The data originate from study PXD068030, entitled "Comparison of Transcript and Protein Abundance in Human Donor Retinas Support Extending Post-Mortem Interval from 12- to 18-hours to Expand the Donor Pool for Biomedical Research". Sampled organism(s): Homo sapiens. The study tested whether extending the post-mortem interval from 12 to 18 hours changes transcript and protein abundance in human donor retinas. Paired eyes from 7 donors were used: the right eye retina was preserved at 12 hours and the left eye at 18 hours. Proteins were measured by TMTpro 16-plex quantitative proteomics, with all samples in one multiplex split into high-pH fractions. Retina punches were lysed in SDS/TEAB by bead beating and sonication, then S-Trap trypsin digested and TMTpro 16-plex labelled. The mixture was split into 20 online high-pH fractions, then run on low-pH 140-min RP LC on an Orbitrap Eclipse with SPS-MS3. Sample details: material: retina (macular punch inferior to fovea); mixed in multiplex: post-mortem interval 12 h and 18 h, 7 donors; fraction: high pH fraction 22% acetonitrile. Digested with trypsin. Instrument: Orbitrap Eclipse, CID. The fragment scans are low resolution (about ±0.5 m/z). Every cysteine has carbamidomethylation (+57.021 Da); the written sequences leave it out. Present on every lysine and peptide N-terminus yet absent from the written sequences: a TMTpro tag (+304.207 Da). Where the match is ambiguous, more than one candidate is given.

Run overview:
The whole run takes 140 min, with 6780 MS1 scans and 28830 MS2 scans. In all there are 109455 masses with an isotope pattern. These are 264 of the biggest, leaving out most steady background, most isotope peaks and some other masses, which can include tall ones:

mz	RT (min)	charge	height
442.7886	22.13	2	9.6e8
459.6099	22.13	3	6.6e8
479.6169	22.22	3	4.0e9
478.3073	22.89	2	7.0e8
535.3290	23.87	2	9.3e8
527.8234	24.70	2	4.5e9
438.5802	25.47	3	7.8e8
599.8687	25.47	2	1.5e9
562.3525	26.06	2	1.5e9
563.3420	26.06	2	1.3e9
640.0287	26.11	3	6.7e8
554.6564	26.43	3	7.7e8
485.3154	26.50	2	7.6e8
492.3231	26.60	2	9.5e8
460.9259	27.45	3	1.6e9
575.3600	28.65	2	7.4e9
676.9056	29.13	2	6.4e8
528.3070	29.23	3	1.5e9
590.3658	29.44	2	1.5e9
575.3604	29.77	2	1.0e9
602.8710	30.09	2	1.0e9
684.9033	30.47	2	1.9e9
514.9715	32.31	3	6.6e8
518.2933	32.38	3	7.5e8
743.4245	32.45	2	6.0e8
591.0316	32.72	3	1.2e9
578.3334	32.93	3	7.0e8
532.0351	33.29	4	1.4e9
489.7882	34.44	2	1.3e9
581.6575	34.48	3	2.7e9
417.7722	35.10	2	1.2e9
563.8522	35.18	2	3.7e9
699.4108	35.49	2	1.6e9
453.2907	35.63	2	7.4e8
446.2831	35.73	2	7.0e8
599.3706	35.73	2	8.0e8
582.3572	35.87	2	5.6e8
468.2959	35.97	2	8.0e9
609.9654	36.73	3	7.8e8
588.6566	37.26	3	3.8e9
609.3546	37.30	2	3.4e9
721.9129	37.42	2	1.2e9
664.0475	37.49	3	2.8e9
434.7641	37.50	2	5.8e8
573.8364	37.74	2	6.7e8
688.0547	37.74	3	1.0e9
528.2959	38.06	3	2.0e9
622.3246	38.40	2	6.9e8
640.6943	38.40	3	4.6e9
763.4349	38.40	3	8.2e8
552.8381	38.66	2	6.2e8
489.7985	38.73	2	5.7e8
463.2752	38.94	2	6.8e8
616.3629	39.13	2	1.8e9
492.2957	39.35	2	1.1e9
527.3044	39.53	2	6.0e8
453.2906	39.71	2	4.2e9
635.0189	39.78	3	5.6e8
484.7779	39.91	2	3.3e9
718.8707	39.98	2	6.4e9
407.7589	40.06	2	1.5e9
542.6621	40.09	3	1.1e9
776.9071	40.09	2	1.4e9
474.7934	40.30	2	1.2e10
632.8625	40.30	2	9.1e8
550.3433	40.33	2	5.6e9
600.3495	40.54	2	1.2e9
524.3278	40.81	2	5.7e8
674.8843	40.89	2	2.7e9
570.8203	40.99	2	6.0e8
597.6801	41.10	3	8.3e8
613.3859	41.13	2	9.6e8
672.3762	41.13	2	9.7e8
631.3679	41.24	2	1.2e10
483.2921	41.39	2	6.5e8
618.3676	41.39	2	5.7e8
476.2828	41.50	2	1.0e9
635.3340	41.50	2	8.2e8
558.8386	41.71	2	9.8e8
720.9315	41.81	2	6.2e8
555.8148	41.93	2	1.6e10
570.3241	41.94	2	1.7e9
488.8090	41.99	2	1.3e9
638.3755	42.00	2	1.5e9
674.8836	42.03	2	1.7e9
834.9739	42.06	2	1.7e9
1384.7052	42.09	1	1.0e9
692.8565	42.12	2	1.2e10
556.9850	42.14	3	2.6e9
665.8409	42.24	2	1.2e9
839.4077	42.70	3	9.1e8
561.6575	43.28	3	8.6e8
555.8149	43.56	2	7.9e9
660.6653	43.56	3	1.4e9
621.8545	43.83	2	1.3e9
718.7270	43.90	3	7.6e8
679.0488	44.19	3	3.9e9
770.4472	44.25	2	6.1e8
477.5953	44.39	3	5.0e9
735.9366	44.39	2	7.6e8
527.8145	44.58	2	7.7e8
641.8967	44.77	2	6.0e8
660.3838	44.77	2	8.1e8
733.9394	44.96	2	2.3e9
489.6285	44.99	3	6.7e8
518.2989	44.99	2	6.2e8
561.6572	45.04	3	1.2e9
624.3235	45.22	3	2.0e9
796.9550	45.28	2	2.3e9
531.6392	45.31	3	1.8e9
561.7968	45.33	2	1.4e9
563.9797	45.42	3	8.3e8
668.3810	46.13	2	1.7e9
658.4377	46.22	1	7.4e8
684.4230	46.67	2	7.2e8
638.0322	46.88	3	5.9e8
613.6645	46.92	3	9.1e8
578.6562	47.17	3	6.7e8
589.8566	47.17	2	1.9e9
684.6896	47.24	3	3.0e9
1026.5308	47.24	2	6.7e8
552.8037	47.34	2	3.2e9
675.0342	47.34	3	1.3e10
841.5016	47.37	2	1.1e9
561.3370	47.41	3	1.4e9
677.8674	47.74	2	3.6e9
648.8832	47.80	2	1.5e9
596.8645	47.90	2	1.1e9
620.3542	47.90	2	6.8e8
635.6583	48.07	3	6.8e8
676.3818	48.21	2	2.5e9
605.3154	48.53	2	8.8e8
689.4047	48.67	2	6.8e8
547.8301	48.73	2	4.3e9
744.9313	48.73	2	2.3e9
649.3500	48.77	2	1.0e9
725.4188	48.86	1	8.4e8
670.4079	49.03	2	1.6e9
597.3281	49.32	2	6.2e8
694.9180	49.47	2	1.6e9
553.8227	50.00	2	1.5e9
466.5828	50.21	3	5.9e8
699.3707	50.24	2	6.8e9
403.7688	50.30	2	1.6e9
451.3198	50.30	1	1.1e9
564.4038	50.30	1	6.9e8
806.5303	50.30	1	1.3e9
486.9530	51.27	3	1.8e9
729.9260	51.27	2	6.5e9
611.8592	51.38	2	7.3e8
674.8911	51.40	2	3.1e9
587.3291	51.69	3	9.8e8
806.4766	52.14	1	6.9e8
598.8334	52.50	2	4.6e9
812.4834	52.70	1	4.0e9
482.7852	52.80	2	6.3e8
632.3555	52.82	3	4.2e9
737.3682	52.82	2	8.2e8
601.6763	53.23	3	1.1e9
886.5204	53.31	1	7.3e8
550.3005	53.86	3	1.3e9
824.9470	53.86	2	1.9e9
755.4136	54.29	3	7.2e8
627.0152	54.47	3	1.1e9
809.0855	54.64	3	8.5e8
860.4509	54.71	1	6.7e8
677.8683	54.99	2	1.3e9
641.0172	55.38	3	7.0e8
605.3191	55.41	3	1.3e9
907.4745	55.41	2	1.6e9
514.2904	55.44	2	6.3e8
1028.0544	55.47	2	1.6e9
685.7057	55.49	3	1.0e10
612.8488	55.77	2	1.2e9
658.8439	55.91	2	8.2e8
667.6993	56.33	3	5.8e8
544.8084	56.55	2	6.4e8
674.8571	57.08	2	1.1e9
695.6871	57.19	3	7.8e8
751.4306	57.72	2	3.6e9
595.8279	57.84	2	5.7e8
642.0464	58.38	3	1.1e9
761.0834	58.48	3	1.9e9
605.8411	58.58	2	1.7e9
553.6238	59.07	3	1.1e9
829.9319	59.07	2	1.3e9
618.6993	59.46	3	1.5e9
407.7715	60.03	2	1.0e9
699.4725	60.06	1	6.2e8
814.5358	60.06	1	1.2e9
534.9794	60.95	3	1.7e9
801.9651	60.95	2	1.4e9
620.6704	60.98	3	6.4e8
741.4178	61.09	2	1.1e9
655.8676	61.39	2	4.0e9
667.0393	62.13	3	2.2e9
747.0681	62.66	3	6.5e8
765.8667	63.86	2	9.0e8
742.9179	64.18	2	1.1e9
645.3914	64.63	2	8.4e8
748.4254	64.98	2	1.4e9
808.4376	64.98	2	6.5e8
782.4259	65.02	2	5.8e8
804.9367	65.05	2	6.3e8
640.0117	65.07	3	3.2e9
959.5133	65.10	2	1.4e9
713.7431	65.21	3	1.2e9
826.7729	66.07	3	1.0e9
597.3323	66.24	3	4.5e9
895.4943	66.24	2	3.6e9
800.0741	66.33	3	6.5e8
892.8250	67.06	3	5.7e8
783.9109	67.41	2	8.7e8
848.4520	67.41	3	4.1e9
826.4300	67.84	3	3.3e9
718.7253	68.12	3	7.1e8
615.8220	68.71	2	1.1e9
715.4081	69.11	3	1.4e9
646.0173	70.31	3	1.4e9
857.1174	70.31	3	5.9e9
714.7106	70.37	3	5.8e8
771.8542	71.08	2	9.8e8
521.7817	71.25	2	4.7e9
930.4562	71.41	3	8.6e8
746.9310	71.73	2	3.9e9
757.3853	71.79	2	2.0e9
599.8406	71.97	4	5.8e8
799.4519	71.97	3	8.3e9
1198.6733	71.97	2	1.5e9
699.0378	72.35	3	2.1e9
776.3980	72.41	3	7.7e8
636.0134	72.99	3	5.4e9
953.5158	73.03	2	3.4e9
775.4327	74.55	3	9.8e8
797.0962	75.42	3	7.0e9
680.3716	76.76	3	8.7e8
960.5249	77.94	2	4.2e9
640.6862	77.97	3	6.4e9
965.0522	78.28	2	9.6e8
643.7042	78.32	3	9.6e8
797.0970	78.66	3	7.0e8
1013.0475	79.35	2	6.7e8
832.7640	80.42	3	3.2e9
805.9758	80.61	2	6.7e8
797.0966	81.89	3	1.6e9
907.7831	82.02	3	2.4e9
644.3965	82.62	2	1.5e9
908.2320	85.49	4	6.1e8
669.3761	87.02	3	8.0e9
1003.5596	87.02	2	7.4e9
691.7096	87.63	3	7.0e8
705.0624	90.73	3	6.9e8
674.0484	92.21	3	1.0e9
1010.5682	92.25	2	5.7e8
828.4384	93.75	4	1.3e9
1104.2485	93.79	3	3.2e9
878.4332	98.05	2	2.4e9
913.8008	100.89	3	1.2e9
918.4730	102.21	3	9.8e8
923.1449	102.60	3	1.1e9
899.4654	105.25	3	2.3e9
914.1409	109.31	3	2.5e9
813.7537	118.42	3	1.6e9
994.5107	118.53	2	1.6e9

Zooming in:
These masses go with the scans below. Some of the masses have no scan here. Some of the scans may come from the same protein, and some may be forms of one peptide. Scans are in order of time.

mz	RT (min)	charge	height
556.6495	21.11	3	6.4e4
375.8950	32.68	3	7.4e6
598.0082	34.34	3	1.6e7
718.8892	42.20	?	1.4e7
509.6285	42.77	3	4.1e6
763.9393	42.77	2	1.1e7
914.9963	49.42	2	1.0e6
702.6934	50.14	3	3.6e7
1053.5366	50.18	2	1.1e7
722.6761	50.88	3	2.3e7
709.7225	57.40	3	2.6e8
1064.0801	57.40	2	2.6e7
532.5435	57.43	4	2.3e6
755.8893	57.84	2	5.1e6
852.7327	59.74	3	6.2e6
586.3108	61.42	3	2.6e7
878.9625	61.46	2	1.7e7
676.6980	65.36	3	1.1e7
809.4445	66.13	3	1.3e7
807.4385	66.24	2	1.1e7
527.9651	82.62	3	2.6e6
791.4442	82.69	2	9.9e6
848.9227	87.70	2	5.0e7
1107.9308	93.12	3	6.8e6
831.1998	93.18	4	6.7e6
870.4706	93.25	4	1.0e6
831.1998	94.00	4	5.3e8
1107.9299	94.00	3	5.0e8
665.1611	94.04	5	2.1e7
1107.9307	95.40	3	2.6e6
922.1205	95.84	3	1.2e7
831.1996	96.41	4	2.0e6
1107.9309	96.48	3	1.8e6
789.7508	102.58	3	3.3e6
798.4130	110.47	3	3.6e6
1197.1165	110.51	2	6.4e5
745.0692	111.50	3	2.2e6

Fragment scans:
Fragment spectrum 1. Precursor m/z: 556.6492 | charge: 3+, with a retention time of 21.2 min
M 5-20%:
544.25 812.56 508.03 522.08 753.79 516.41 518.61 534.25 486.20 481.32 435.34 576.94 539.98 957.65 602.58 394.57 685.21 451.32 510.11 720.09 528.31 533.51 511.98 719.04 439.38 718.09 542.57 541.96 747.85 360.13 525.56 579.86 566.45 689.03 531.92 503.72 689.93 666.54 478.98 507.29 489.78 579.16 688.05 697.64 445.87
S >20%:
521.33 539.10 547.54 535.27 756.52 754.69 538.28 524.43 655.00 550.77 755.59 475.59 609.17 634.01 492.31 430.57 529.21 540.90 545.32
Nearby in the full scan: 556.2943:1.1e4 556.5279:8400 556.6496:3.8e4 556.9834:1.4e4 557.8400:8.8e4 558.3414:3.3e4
First choice: CIYEIFSK (90%)
Fragment annotation:
451.32 y1
492.31 b5^2+
538.28 y2
550.77 p-H2O^3+
602.58 y7^2+

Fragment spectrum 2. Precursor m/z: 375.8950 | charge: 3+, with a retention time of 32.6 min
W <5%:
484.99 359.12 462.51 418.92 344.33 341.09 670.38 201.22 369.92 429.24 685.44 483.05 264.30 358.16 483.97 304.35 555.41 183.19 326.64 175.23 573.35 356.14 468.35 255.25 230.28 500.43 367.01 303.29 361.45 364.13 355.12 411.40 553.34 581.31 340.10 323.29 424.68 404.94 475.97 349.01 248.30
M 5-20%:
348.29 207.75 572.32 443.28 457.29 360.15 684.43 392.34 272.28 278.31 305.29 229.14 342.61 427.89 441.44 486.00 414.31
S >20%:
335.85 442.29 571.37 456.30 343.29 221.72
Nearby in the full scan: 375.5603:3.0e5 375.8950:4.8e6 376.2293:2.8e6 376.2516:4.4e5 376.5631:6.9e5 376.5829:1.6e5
First choice: HLDIAPR (99%)
Fragment annotation:
221.72 b1^2+
229.14 y4^2+
272.28 y2
278.31 b2^2+
335.85 b3^2+
343.29 y3
392.34 b4^2+
414.31 a1
427.89 b5^2+
442.29 b1
443.28 b1 isotope
456.30 y4
457.29 y4 isotope
555.41 b2
571.37 y5
572.32 y5 isotope
670.38 b3
684.43 y6
685.44 y6 isotope

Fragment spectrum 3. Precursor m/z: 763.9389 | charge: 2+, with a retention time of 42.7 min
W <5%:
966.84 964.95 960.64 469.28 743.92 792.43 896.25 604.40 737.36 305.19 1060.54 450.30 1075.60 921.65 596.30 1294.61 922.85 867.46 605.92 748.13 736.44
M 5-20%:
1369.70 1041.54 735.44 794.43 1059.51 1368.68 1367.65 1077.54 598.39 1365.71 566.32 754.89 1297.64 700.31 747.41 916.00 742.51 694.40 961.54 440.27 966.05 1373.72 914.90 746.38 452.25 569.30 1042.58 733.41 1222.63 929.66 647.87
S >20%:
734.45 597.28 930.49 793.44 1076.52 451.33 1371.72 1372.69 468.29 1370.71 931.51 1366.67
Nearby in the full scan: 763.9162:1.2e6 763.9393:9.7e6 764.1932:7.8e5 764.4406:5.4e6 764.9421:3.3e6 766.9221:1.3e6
First choice: YEPVPADK (99%)
Fragment annotation:
440.27 a1
451.33 y1
452.25 y1 isotope
468.29 b1
469.28 b1 isotope
566.32 y2
569.30 a2
597.28 b2
598.39 b2 isotope
694.40 b3
734.45 y4
735.44 y4 isotope
754.89 p-H2O^2+
793.44 b4
794.43 b4 isotope
930.49 y6
931.51 y6 isotope
961.54 b6
1041.54 y7-H2O
1059.51 y7
1060.54 y7 isotope
1076.52 b7
1077.54 b7 isotope

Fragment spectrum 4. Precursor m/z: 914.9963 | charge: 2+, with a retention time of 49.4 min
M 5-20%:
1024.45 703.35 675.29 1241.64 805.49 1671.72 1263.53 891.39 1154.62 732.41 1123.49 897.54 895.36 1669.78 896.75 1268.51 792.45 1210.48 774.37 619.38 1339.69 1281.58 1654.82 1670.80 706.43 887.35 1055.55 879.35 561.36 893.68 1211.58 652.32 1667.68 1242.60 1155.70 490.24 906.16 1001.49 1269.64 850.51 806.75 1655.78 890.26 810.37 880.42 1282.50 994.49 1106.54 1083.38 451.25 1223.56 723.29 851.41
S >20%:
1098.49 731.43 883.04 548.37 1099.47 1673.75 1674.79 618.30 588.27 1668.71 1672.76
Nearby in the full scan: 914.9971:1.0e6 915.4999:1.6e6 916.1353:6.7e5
First choice: GQAGLPGGLVSPGSGDR (99%)
Fragment annotation:
490.24 b2
561.36 b3
588.27 y6
618.30 b4
619.38 b4 isotope
675.29 y7
703.35 a5
731.43 b5
732.41 b5 isotope
774.37 y8
810.37 b6-H2O
887.35 y9
906.16 p-H2O^2+
1001.49 y11
1055.55 b9
1098.49 y12
1099.47 y12 isotope
1154.62 b10
1155.70 b10 isotope
1211.58 y13
1223.56 b11-H2O
1241.64 b11
1242.60 b11 isotope
1268.51 y14
1269.64 y14 isotope
1339.69 y15
1654.82 b16
1655.78 b16 isotope

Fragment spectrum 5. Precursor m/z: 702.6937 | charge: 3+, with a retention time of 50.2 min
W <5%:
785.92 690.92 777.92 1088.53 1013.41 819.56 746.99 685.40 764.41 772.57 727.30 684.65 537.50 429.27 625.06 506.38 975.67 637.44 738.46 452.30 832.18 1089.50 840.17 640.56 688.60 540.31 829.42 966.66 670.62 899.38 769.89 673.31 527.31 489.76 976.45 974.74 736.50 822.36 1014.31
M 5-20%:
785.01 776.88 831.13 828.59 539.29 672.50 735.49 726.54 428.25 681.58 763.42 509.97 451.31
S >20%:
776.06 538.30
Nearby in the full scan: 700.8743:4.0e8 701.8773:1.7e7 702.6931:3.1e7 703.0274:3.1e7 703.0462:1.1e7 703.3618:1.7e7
First choice: SFCAENPEETVSK (99%)
Fragment annotation:
451.31 y1
452.30 y1 isotope
538.30 y2
726.54 b10-H2O^2+
735.49 b10^2+
776.06 b11-H2O^2+
785.01 b11^2+
828.59 b12^2+
1013.41 b6
1014.31 b6 isotope

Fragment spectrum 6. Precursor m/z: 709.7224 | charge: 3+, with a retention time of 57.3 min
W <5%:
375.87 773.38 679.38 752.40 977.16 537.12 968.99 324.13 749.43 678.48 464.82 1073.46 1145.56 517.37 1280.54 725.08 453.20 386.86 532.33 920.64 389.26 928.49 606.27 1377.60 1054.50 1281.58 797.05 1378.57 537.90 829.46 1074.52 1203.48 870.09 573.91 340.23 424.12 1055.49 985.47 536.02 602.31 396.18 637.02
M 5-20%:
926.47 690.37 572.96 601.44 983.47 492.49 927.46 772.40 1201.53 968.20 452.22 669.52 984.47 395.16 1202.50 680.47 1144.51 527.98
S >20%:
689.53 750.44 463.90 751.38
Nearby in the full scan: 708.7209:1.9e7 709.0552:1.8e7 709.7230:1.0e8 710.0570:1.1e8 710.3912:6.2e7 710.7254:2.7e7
First choice: VQFAPPEAGPGPSAQTIR (99%)
Fragment annotation:
386.86 y7^2+
389.26 y3
463.90 y9^2+
492.49 y10^2+
517.37 y4
527.98 y11^2+
532.33 b2
572.96 b8^2+
601.44 b9^2+
669.52 b11-H2O^2+
678.48 b11^2+
679.38 b3
680.47 y14-H2O^2+
689.53 y14^2+
725.08 y15^2+
750.44 b4
751.38 b4 isotope
772.40 y7
773.38 y7 isotope
920.64 b16^2+
926.47 y9
968.20 b17-H2O^2+
977.16 b17^2+
983.47 y10
984.47 y10 isotope
1054.50 y11
1055.49 y11 isotope
1073.46 b7
1074.52 b7 isotope
1144.51 b8
1145.56 b8 isotope
1201.53 b9
1202.50 b9 isotope
1280.54 y13
1281.58 y13 isotope
1377.60 y14
1378.57 y14 isotope

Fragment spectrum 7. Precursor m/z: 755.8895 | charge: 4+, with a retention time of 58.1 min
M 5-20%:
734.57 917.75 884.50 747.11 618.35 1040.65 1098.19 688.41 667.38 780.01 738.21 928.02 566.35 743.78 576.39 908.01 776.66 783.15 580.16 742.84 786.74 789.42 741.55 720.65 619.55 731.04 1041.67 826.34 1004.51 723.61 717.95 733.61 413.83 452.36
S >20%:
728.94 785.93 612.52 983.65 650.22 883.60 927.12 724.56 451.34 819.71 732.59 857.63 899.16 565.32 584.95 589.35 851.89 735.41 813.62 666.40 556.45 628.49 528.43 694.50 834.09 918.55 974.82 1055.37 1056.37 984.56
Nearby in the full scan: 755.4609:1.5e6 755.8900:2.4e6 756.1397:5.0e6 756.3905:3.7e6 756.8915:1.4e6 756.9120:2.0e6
First choice: EVHYHGEPISVNVSINN(+0.98)CTNK (65%); or EVHYHGEPISVNVSIN(+0.98)NCTNK (30%)
Fragment annotation (first sequence):
451.34 y1
452.36 y1 isotope
528.43 y6^2+
565.32 y2
566.35 y2 isotope
584.95 y7^2+
589.35 b13^3+
628.49 y8^2+
666.40 y3
732.59 b17^3+
785.93 b18^3+
819.71 b19^3+
826.34 y4
834.09 b12^2+
857.63 b20^3+
883.60 b13^2+
927.12 b14^2+
983.65 b15^2+
1040.65 b16^2+
1055.37 y6
1098.19 b17^2+

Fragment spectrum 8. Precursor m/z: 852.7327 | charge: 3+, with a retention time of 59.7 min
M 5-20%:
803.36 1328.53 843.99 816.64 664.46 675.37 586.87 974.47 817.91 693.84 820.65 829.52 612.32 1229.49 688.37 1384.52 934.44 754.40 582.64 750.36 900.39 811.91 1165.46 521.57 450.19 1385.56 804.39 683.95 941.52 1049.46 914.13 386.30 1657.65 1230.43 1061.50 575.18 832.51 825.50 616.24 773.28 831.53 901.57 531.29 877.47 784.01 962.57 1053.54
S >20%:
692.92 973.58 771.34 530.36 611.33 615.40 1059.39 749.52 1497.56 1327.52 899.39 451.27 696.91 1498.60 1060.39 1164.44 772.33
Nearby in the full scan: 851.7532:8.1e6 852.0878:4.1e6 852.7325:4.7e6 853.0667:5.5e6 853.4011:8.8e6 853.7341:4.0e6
First choice: EQIQMDDYGLCQCCK (99%)
Fragment annotation:
386.30 y3^2+
450.19 y4^2+
451.27 y1
530.36 y5^2+
582.64 b7^2+
586.87 y6^2+
611.33 y2
612.32 y2 isotope
615.40 y7^2+
664.46 b8^2+
675.37 b3
683.95 b9-H2O^2+
692.92 b9^2+
696.91 y8^2+
749.52 b10^2+
754.40 y9^2+
771.34 y3
772.33 y3 isotope
803.36 b4
804.39 b4 isotope
811.91 y10^2+
829.52 b11^2+
877.47 y11^2+
899.39 y4
900.39 y4 isotope
934.44 b5
941.52 y12^2+
973.58 b13^2+
1049.46 b6
1059.39 y5
1060.39 y5 isotope
1164.44 b7
1165.46 b7 isotope
1229.49 y7
1230.43 y7 isotope
1327.52 b8
1328.53 b8 isotope
1384.52 b9
1385.56 b9 isotope
1497.56 b10
1498.60 b10 isotope
1657.65 b11

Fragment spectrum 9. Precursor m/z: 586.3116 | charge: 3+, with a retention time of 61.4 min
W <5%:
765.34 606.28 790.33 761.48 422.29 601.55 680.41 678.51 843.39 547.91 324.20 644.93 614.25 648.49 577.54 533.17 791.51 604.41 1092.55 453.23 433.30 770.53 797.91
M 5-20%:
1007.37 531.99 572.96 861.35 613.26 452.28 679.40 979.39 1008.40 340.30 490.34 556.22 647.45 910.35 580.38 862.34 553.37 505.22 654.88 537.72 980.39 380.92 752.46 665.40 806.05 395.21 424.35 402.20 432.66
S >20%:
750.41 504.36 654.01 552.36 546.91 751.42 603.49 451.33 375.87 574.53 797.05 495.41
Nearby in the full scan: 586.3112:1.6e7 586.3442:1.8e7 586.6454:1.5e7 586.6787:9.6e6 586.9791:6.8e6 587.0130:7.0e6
Compared with scan 6, the neutral mass is about 370.23 Da lighter. Shared peaks include scan 6's b3, b4, b8^2+ and b11^2+. Moved by the same mass: that scan's y7 to 402.20 (y4 here), y9 to 556.22 (y6 here), y10 to 613.26 (y7 here), y13 to 910.35 (y10 here), y14 to 1007.37 (y11 here).
First choice: VQFAPPEAGPGPSAQ (99%)
Fragment annotation:
340.30 b3^2+
375.87 b4^2+
402.20 y4
504.36 a2
556.22 y6
572.96 b8^2+
613.26 y7
614.25 y7 isotope
678.51 b11^2+
679.40 b3
680.41 b3 isotope
750.41 b4
751.42 b4 isotope
770.53 b13^2+
797.05 b14-H2O^2+
806.05 b14^2+
910.35 y10
1007.37 y11
1008.40 y11 isotope

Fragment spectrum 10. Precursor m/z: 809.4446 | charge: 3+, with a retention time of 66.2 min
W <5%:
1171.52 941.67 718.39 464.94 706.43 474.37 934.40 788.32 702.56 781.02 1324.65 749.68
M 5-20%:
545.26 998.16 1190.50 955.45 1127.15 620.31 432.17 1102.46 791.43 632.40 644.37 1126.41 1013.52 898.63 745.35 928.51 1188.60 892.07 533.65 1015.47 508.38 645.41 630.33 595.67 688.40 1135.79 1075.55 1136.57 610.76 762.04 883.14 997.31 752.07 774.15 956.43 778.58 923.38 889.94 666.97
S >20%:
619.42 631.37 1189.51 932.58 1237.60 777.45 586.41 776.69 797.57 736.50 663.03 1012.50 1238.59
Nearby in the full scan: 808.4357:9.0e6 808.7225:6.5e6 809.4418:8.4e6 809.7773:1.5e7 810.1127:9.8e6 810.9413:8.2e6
First choice: QVVPAESSSPQGPLTVLQER (99%)
Fragment annotation:
432.17 y3
508.38 b7^2+
545.26 y4
619.42 y11^2+
631.37 b3
632.40 b3 isotope
644.37 y5
663.03 y12^2+
706.43 y13^2+
736.50 b12^2+
745.35 y6
892.07 b15^2+
898.63 y17^2+
928.51 b6
932.58 b16-H2O^2+
941.67 b16^2+
955.45 y8
956.43 y8 isotope
998.16 b17^2+
1012.50 y9
1013.52 y9 isotope
1015.47 b7
1102.46 b8
1126.41 b19^2+
1171.52 b9-H2O
1189.51 b9
1190.50 b9 isotope
1237.60 y11
1238.59 y11 isotope
1324.65 y12

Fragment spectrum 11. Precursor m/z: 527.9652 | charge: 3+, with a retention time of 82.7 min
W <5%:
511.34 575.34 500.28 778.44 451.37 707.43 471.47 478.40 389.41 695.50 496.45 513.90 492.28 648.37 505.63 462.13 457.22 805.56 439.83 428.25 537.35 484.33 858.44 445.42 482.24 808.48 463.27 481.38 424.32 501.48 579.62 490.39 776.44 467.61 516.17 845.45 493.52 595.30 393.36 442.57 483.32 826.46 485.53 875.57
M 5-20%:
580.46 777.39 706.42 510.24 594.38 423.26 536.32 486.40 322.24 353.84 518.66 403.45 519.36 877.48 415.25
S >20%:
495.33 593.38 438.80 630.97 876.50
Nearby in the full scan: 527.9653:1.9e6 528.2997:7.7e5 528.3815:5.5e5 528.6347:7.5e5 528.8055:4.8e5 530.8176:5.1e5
First choice: DDLEVIGLTFR (95%)
Fragment annotation:
322.24 y2
353.84 y6^2+
403.45 y7^2+
423.26 y3
424.32 y3 isotope
438.80 b5^2+
486.40 b6-H2O^2+
495.33 b6^2+
519.36 y4-NH3
536.32 y4
537.35 y4 isotope
575.34 y5-H2O
580.46 b8^2+
593.38 y5
594.38 y5 isotope
630.97 b9^2+
648.37 b3
706.42 y6
707.43 y6 isotope
777.39 b4
778.44 b4 isotope
805.56 y7
876.50 b5
877.48 b5 isotope

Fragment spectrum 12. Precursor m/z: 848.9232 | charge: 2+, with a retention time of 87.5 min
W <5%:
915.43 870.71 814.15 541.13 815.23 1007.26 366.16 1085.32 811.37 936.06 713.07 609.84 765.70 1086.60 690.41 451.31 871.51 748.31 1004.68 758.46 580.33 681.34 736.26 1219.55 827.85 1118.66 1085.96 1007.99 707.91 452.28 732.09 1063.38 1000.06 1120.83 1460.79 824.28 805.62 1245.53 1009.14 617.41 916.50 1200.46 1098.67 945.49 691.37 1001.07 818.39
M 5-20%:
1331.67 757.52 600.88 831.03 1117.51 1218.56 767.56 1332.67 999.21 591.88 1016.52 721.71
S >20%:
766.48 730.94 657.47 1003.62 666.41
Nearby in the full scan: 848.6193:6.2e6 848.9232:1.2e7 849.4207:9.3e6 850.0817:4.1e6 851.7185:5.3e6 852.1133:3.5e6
First choice: FAGGDYTTTIEAF (90%)
Fragment annotation:
366.16 y3
681.34 y6
915.43 b6
916.50 b6 isotope
1016.52 b7
1218.56 b9
1219.55 b9 isotope
1331.67 b10
1332.67 b10 isotope

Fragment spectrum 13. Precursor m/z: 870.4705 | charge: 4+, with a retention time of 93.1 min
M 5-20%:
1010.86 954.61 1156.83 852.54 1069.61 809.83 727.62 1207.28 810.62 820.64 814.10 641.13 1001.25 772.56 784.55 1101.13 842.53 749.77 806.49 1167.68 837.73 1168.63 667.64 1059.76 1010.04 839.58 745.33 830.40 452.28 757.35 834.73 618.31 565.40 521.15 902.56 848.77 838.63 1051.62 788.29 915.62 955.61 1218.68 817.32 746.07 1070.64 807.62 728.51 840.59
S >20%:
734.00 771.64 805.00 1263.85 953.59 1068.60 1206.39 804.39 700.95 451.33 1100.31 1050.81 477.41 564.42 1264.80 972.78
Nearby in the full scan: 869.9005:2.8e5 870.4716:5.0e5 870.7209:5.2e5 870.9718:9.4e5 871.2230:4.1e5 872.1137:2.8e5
First choice: R(+0.98)DFVDHVDTVEPIDGVVLVDPEYLK (60%)
Fragment annotation:
451.33 y1
452.28 y1 isotope
477.41 y5^2+
564.42 y2
565.40 y2 isotope
641.13 y8^2+
700.95 b16^3+
727.62 y3
728.51 y3 isotope
734.00 b17^3+
745.33 b10^2+
771.64 b18^3+
806.49 b4-NH3
807.62 b4-NH3 isotope
809.83 b11^2+
839.58 y4-NH3
840.59 y4-NH3 isotope
953.59 y5
954.61 y5 isotope
972.78 b14^2+ or b23^3+
1001.25 b15^2+
1050.81 b16^2+
1068.60 y6
1069.61 y6 isotope
1100.31 b17^2+
1156.83 b18^2+
1167.68 y7
1168.63 y7 isotope
1206.39 b19^2+
1263.85 b20^2+

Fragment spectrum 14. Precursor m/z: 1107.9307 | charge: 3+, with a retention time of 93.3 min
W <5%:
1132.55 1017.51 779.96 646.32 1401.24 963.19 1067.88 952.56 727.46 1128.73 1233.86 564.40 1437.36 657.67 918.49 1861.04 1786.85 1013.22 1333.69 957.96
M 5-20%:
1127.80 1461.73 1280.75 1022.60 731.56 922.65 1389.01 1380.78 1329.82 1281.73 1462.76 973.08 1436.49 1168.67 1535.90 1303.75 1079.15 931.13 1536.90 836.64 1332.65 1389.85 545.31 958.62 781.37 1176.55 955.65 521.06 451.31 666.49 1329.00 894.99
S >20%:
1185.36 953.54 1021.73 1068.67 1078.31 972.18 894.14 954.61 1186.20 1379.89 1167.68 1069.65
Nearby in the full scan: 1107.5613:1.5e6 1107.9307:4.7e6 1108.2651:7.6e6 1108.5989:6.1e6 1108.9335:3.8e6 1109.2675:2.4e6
First choice: DFVDHVDTVEPIDGVVLVDPEYLK (99%)
Fragment annotation:
451.31 y1
564.40 y2
666.49 b3
727.46 y3
731.56 b10^2+
779.96 b11^2+
781.37 b4
836.64 b12^2+
894.14 b13^2+
918.49 b5
922.65 b14^2+
931.13 y14^2+
953.54 y5
954.61 y5 isotope
972.18 b15^2+
1017.51 b6
1021.73 b16^2+
1068.67 y6
1069.65 y6 isotope
1078.31 b17^2+
1127.80 b18^2+
1132.55 b7
1167.68 y7
1168.67 y7 isotope
1185.36 b19^2+
1233.86 b20^2+
1280.75 y8
1281.73 y8 isotope
1329.00 y21^2+
1332.65 b9
1333.69 b9 isotope
1379.89 y9 or b22^2+
1436.49 b23^2+
1461.73 b10
1462.76 b10 isotope
1535.90 y11
1536.90 y11 isotope
1786.85 b13
1861.04 y14

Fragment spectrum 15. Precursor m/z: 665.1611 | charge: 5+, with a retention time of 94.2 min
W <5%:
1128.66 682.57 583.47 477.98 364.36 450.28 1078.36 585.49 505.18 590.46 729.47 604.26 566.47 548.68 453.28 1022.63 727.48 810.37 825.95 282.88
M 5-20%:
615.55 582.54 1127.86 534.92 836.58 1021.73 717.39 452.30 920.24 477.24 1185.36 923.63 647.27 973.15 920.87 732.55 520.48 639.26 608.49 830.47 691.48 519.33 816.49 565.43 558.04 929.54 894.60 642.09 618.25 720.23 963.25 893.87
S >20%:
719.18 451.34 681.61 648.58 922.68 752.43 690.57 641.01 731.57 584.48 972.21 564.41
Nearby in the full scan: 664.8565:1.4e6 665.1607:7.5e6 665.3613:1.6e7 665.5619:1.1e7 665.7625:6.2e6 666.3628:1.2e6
Same neutral mass as scan 14, in a different charge state. Recurring here: scan 14's b15^2+, b16^2+, b17^2+, b18^2+, b19^2+, y1, y2 and y3.
First choice: DFVDHVDTVEPIDGVVLVDPEYLK (99%)
Fragment annotation:
282.88 y2^2+
364.36 y3^2+
451.34 y1
452.30 y1 isotope
477.24 y5^2+
534.92 y6^2+
564.41 y2
565.43 y2 isotope
584.48 y7^2+
641.01 y8^2+
690.57 y9^2+
727.48 y3
731.57 b10^2+
825.95 y12^2+
836.58 b12^2+
893.87 b13^2+
922.68 b14^2+
972.21 b15^2+
1021.73 b16^2+
1078.36 b17^2+
1127.86 b18^2+
1185.36 b19^2+

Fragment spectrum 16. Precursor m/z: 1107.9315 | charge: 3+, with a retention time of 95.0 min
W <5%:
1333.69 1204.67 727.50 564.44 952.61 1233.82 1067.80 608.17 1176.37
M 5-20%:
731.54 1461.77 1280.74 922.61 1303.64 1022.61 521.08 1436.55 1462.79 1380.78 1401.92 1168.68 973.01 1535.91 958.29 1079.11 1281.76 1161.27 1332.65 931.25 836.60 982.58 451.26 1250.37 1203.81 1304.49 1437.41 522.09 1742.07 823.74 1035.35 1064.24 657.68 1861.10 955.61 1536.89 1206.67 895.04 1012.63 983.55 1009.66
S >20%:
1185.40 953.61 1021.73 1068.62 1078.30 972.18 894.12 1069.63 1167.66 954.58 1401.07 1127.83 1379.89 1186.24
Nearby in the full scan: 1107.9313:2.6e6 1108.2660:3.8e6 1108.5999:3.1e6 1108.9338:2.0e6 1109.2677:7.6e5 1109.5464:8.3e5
The same precursor as scan 14, but 2 min later. Shared peaks include scan 14's y3, y5, y6, y7, y8, y11, y14 and y14^2+.
First choice: DFVDHVDTVEPIDGVVLVDPEYLK (99%)
Fragment annotation:
451.26 y1
564.44 y2
727.50 y3
731.54 b10^2+
836.60 b12^2+
894.12 b13^2+
922.61 b14^2+
931.25 y14^2+
953.61 y5
954.58 y5 isotope
972.18 b15^2+
1012.63 b16-H2O^2+
1021.73 b16^2+
1068.62 y6
1069.63 y6 isotope
1078.30 b17^2+
1127.83 b18^2+
1167.66 y7
1168.68 y7 isotope
1176.37 b19-H2O^2+
1185.40 b19^2+
1280.74 y8
1281.76 y8 isotope
1332.65 b9
1333.69 b9 isotope
1379.89 y9
1380.78 y9 isotope
1436.55 b23^2+
1461.77 b10
1462.79 b10 isotope
1535.91 y11
1536.89 y11 isotope
1861.10 y14

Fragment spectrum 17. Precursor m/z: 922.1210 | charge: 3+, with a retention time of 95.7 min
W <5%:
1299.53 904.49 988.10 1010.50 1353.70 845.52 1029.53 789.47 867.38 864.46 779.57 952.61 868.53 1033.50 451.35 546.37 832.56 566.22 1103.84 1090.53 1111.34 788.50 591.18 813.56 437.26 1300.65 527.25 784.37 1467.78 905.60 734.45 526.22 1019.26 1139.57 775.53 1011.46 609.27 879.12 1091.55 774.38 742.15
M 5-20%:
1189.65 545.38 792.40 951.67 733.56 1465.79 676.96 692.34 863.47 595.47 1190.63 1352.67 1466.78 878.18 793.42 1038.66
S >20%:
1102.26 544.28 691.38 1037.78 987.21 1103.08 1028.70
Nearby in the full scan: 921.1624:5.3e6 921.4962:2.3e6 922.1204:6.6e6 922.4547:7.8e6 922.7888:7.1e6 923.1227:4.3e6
First choice: LELEDEGVYICEFATFPTGNR (99%)
Fragment annotation:
527.25 y5-NH3
544.28 y5
545.38 y5 isotope
676.96 b9^2+
691.38 y6
692.34 y6 isotope
733.56 b10^2+
788.50 y13^2+
789.47 b4
792.40 y7
793.42 y7 isotope
813.56 b11^2+
845.52 y8-H2O
863.47 y8
864.46 y8 isotope
904.49 b5
905.60 b5 isotope
951.67 b13^2+
987.21 b14^2+
1010.50 y9
1011.46 y9 isotope
1028.70 b15-H2O^2+
1033.50 b6
1037.78 b15^2+
1090.53 b7
1091.55 b7 isotope
1102.26 b16-H2O^2+
1139.57 y10
1189.65 b8
1190.63 b8 isotope
1299.53 y11
1300.65 y11 isotope
1352.67 b9
1353.70 b9 isotope
1465.79 b10
1466.78 b10 isotope

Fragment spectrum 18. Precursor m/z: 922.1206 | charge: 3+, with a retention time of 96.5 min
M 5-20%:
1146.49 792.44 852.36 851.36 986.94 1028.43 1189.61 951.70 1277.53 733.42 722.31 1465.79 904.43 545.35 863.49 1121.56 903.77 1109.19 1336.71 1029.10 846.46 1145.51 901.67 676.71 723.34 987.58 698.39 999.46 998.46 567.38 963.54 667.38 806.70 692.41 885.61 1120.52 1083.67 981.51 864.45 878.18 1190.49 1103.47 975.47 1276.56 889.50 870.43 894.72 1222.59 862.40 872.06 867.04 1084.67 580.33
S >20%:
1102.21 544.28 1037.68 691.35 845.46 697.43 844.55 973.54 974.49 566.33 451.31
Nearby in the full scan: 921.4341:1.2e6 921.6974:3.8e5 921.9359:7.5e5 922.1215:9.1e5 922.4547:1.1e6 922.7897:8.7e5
The same precursor as scan 17. The peaks in common include that scan's b10^2+, b13^2+, b14^2+, b15^2+, y5, y6, y7 and y8.
First choice: LELEDEGVYICEFATFPTGNR (90%)
Fragment annotation:
544.28 y5
545.35 y5 isotope
691.35 y6
692.41 y6 isotope
733.42 b10^2+
792.44 y7
845.46 y8-H2O
846.46 y8-H2O isotope
863.49 y8
864.45 y8 isotope
878.18 b12^2+
904.43 b5
951.70 b13^2+
986.94 b14^2+
1037.68 b15^2+
1102.21 b16-H2O^2+
1121.56 y10-H2O
1189.61 b8
1190.49 b8 isotope
1465.79 b10

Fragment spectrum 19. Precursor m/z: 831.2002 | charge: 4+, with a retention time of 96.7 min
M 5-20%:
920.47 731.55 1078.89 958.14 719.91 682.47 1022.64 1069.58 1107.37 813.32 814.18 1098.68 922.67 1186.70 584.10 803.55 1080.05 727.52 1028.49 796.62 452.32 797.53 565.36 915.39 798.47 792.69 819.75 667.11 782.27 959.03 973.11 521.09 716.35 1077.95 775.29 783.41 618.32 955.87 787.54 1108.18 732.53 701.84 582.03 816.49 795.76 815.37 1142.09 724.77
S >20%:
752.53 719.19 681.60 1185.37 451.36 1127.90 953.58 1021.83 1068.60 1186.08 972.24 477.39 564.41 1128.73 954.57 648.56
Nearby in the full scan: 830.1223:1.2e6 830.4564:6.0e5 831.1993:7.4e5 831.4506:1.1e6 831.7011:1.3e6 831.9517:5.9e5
Same neutral mass as scan 16, in a different charge state, but 2 min later. Recurring here: that scan's b16^2+, b18^2+, b19^2+, y1, y2, y3, y5 and y6.
First choice: DFVDHVDTVEPIDGVVLVDPEYLK (90%)
Fragment annotation:
451.36 y1
452.32 y1 isotope
477.39 y5^2+
564.41 y2
565.36 y2 isotope
727.52 y3
731.55 b10^2+
922.67 b14^2+
953.58 y5
954.57 y5 isotope
972.24 b15^2+
1021.83 b16^2+
1068.60 y6
1069.58 y6 isotope
1127.90 b18^2+
1185.37 b19^2+

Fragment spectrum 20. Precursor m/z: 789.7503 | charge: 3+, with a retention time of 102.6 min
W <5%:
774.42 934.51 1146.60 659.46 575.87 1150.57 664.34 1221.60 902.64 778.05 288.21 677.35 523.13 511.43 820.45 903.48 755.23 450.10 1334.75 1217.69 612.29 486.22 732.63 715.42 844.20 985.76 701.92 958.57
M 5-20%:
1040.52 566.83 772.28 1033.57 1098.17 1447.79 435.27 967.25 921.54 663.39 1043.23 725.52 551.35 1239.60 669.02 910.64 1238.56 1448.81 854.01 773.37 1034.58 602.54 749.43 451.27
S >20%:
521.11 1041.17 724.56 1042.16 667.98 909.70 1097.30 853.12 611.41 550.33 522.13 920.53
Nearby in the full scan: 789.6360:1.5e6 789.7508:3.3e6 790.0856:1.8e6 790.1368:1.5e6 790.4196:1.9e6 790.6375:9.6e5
First choice: SDLEANSEALIQEIDFLR (90%)
Fragment annotation:
288.21 y2
435.27 y3
550.33 y4
551.35 y4 isotope
611.41 b9^2+
663.39 y5
664.34 y5 isotope
667.98 b10^2+
715.42 b11-H2O^2+
724.56 b11^2+
749.43 b4
820.45 b5
853.12 b13^2+
909.70 b14^2+
920.53 y7
921.54 y7 isotope
934.51 b6
967.25 b15^2+
1033.57 y8
1034.58 y8 isotope
1040.52 b16^2+
1097.30 b17^2+
1146.60 y9
1150.57 b8
1217.69 y10
1221.60 b9
1334.75 b10
1447.79 b11
1448.81 b11 isotope

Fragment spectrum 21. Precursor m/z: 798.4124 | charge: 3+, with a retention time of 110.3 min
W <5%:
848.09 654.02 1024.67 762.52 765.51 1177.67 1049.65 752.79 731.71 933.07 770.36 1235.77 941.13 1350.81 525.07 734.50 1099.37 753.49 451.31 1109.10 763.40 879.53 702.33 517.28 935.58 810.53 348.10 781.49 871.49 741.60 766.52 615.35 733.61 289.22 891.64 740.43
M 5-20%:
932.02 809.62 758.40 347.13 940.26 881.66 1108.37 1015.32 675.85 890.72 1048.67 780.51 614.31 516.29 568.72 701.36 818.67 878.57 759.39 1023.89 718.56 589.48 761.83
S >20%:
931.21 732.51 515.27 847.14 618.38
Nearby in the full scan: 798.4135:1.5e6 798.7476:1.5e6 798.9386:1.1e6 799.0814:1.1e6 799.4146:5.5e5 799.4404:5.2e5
First choice: FVDVLGLEEESLGSVPAPAC (99%)
Fragment annotation:
347.13 y3
515.27 y5
516.29 y5 isotope
614.31 y6
615.35 y6 isotope
701.36 y7
702.33 y7 isotope
718.56 b10^2+
758.40 y8
759.39 y8 isotope
765.51 b4
766.52 b4 isotope
809.62 b12-H2O^2+
818.67 b12^2+
847.14 b13^2+
871.49 y9
878.57 b5
879.53 b5 isotope
881.66 b14-H2O^2+
890.72 b14^2+
931.21 b15-H2O^2+
935.58 b6
940.26 b15^2+
1015.32 b17-H2O^2+
1048.67 b7
1049.65 b7 isotope
1108.37 b19^2+
1177.67 b8

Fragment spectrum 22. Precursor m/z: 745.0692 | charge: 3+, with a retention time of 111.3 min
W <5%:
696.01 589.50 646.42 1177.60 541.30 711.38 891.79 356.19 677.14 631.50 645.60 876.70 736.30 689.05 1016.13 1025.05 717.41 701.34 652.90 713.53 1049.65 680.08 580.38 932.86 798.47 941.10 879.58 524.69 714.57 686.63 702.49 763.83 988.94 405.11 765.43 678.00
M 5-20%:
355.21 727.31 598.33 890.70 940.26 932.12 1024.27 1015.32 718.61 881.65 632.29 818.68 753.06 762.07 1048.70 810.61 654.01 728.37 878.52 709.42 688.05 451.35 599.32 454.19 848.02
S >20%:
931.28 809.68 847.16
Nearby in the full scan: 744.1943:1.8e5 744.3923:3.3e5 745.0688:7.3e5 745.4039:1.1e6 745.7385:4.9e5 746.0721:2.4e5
Compared with scan 21, this peptide measures about 160.03 Da lighter. The peaks in common include that scan's b5, b7, b8, b10^2+, b12^2+, b13^2+, b14^2+ and b15^2+. Moved by the same mass: scan 21's y5 to 355.21 (y4 here), y6 to 454.19 (y5 here), y7 to 541.30 (y6 here), y8 to 598.33 (y7 here), y9 to 711.38 (y8 here).
First choice: FVDVLGLEEESLGSVPAPA (90%)
Fragment annotation:
355.21 y4
356.19 y4 isotope
454.19 y5
541.30 y6
598.33 y7
599.32 y7 isotope
711.38 y8
718.61 b10^2+
753.06 b11-H2O^2+
762.07 b11^2+
765.43 b4
798.47 y9
809.68 b12-H2O^2+
818.68 b12^2+
847.16 b13^2+
878.52 b5
879.58 b5 isotope
881.65 b14-H2O^2+
890.70 b14^2+
931.28 b15-H2O^2+
940.26 b15^2+
1015.32 b17-H2O^2+
1024.27 b17^2+
1048.70 b7
1049.65 b7 isotope
1177.60 b8

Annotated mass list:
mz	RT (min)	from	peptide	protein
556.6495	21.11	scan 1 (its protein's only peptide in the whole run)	CIYEIFSK	TDG (rests on one peptide)
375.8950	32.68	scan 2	HLDIAPR	SLC17A7 (or a close relative)
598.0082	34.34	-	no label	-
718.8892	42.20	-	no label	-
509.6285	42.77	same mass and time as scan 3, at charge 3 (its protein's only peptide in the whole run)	YEPVPADK	SHFL (rests on one peptide)
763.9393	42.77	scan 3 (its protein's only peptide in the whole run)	YEPVPADK	SHFL (rests on one peptide)
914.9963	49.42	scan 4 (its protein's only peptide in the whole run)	GQAGLPGGLVSPGSGDR	JCAD (rests on one peptide)
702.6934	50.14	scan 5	SFCAENPEETVSK	ARR3
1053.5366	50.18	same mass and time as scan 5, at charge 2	SFCAENPEETVSK	ARR3
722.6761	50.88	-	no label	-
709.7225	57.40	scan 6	VQFAPPEAGPGPSAQTIR	ARR3
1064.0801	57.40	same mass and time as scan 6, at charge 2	VQFAPPEAGPGPSAQTIR	ARR3
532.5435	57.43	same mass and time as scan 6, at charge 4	VQFAPPEAGPGPSAQTIR	ARR3
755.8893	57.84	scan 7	EVHYHGEPISVNVSINN(+0.98)CTNK (site uncertain)	ARR3
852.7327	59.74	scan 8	EQIQMDDYGLCQCCK	GLMN
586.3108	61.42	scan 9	VQFAPPEAGPGPSAQ	ARR3
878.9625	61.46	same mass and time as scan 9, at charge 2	VQFAPPEAGPGPSAQ	ARR3
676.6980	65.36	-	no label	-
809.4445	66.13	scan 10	QVVPAESSSPQGPLTVLQER	ARR3
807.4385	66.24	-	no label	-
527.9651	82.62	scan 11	DDLEVIGLTFR	ARR3
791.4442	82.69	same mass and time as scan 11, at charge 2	DDLEVIGLTFR	ARR3
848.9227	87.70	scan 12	FAGGDYTTTIEAF	EPRS1
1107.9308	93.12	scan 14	DFVDHVDTVEPIDGVVLVDPEYLK	ARR3
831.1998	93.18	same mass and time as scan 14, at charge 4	DFVDHVDTVEPIDGVVLVDPEYLK	ARR3
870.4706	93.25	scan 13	R(+0.98)DFVDHVDTVEPIDGVVLVDPEYLK (uncertain)	ARR3, if the peptide is right
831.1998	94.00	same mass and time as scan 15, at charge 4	DFVDHVDTVEPIDGVVLVDPEYLK	ARR3
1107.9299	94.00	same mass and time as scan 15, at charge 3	DFVDHVDTVEPIDGVVLVDPEYLK	ARR3
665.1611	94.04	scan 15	DFVDHVDTVEPIDGVVLVDPEYLK	ARR3
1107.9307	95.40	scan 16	DFVDHVDTVEPIDGVVLVDPEYLK	ARR3
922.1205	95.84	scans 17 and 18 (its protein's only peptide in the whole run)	LELEDEGVYICEFATFPTGNR	NECTIN1 (rests on one peptide)
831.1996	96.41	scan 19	DFVDHVDTVEPIDGVVLVDPEYLK	ARR3
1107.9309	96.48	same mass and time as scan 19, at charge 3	DFVDHVDTVEPIDGVVLVDPEYLK	ARR3
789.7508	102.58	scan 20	SDLEANSEALIQEIDFLR	-
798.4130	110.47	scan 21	FVDVLGLEEESLGSVPAPAC	UCHL1
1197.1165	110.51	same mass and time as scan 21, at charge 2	FVDVLGLEEESLGSVPAPAC	UCHL1
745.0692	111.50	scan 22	FVDVLGLEEESLGSVPAPA	UCHL1

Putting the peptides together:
- Scans 5, 6, 7, 9, 10, 11, 14, 15, 16 and 19: 7 peptides of Arrestin-C (ARR3, P36575). These scans cover residues 22-45, 62-72, 81-100, 145-157, 168-185 and 203-223 of its 388 residues. Scan 13 may belong here too.
- Scans 21 and 22: 2 peptides of Ubiquitin carboxyl-terminal hydrolase isozyme L1 (UCHL1, P09936). These scans cover residues 28-47 of its 223 residues.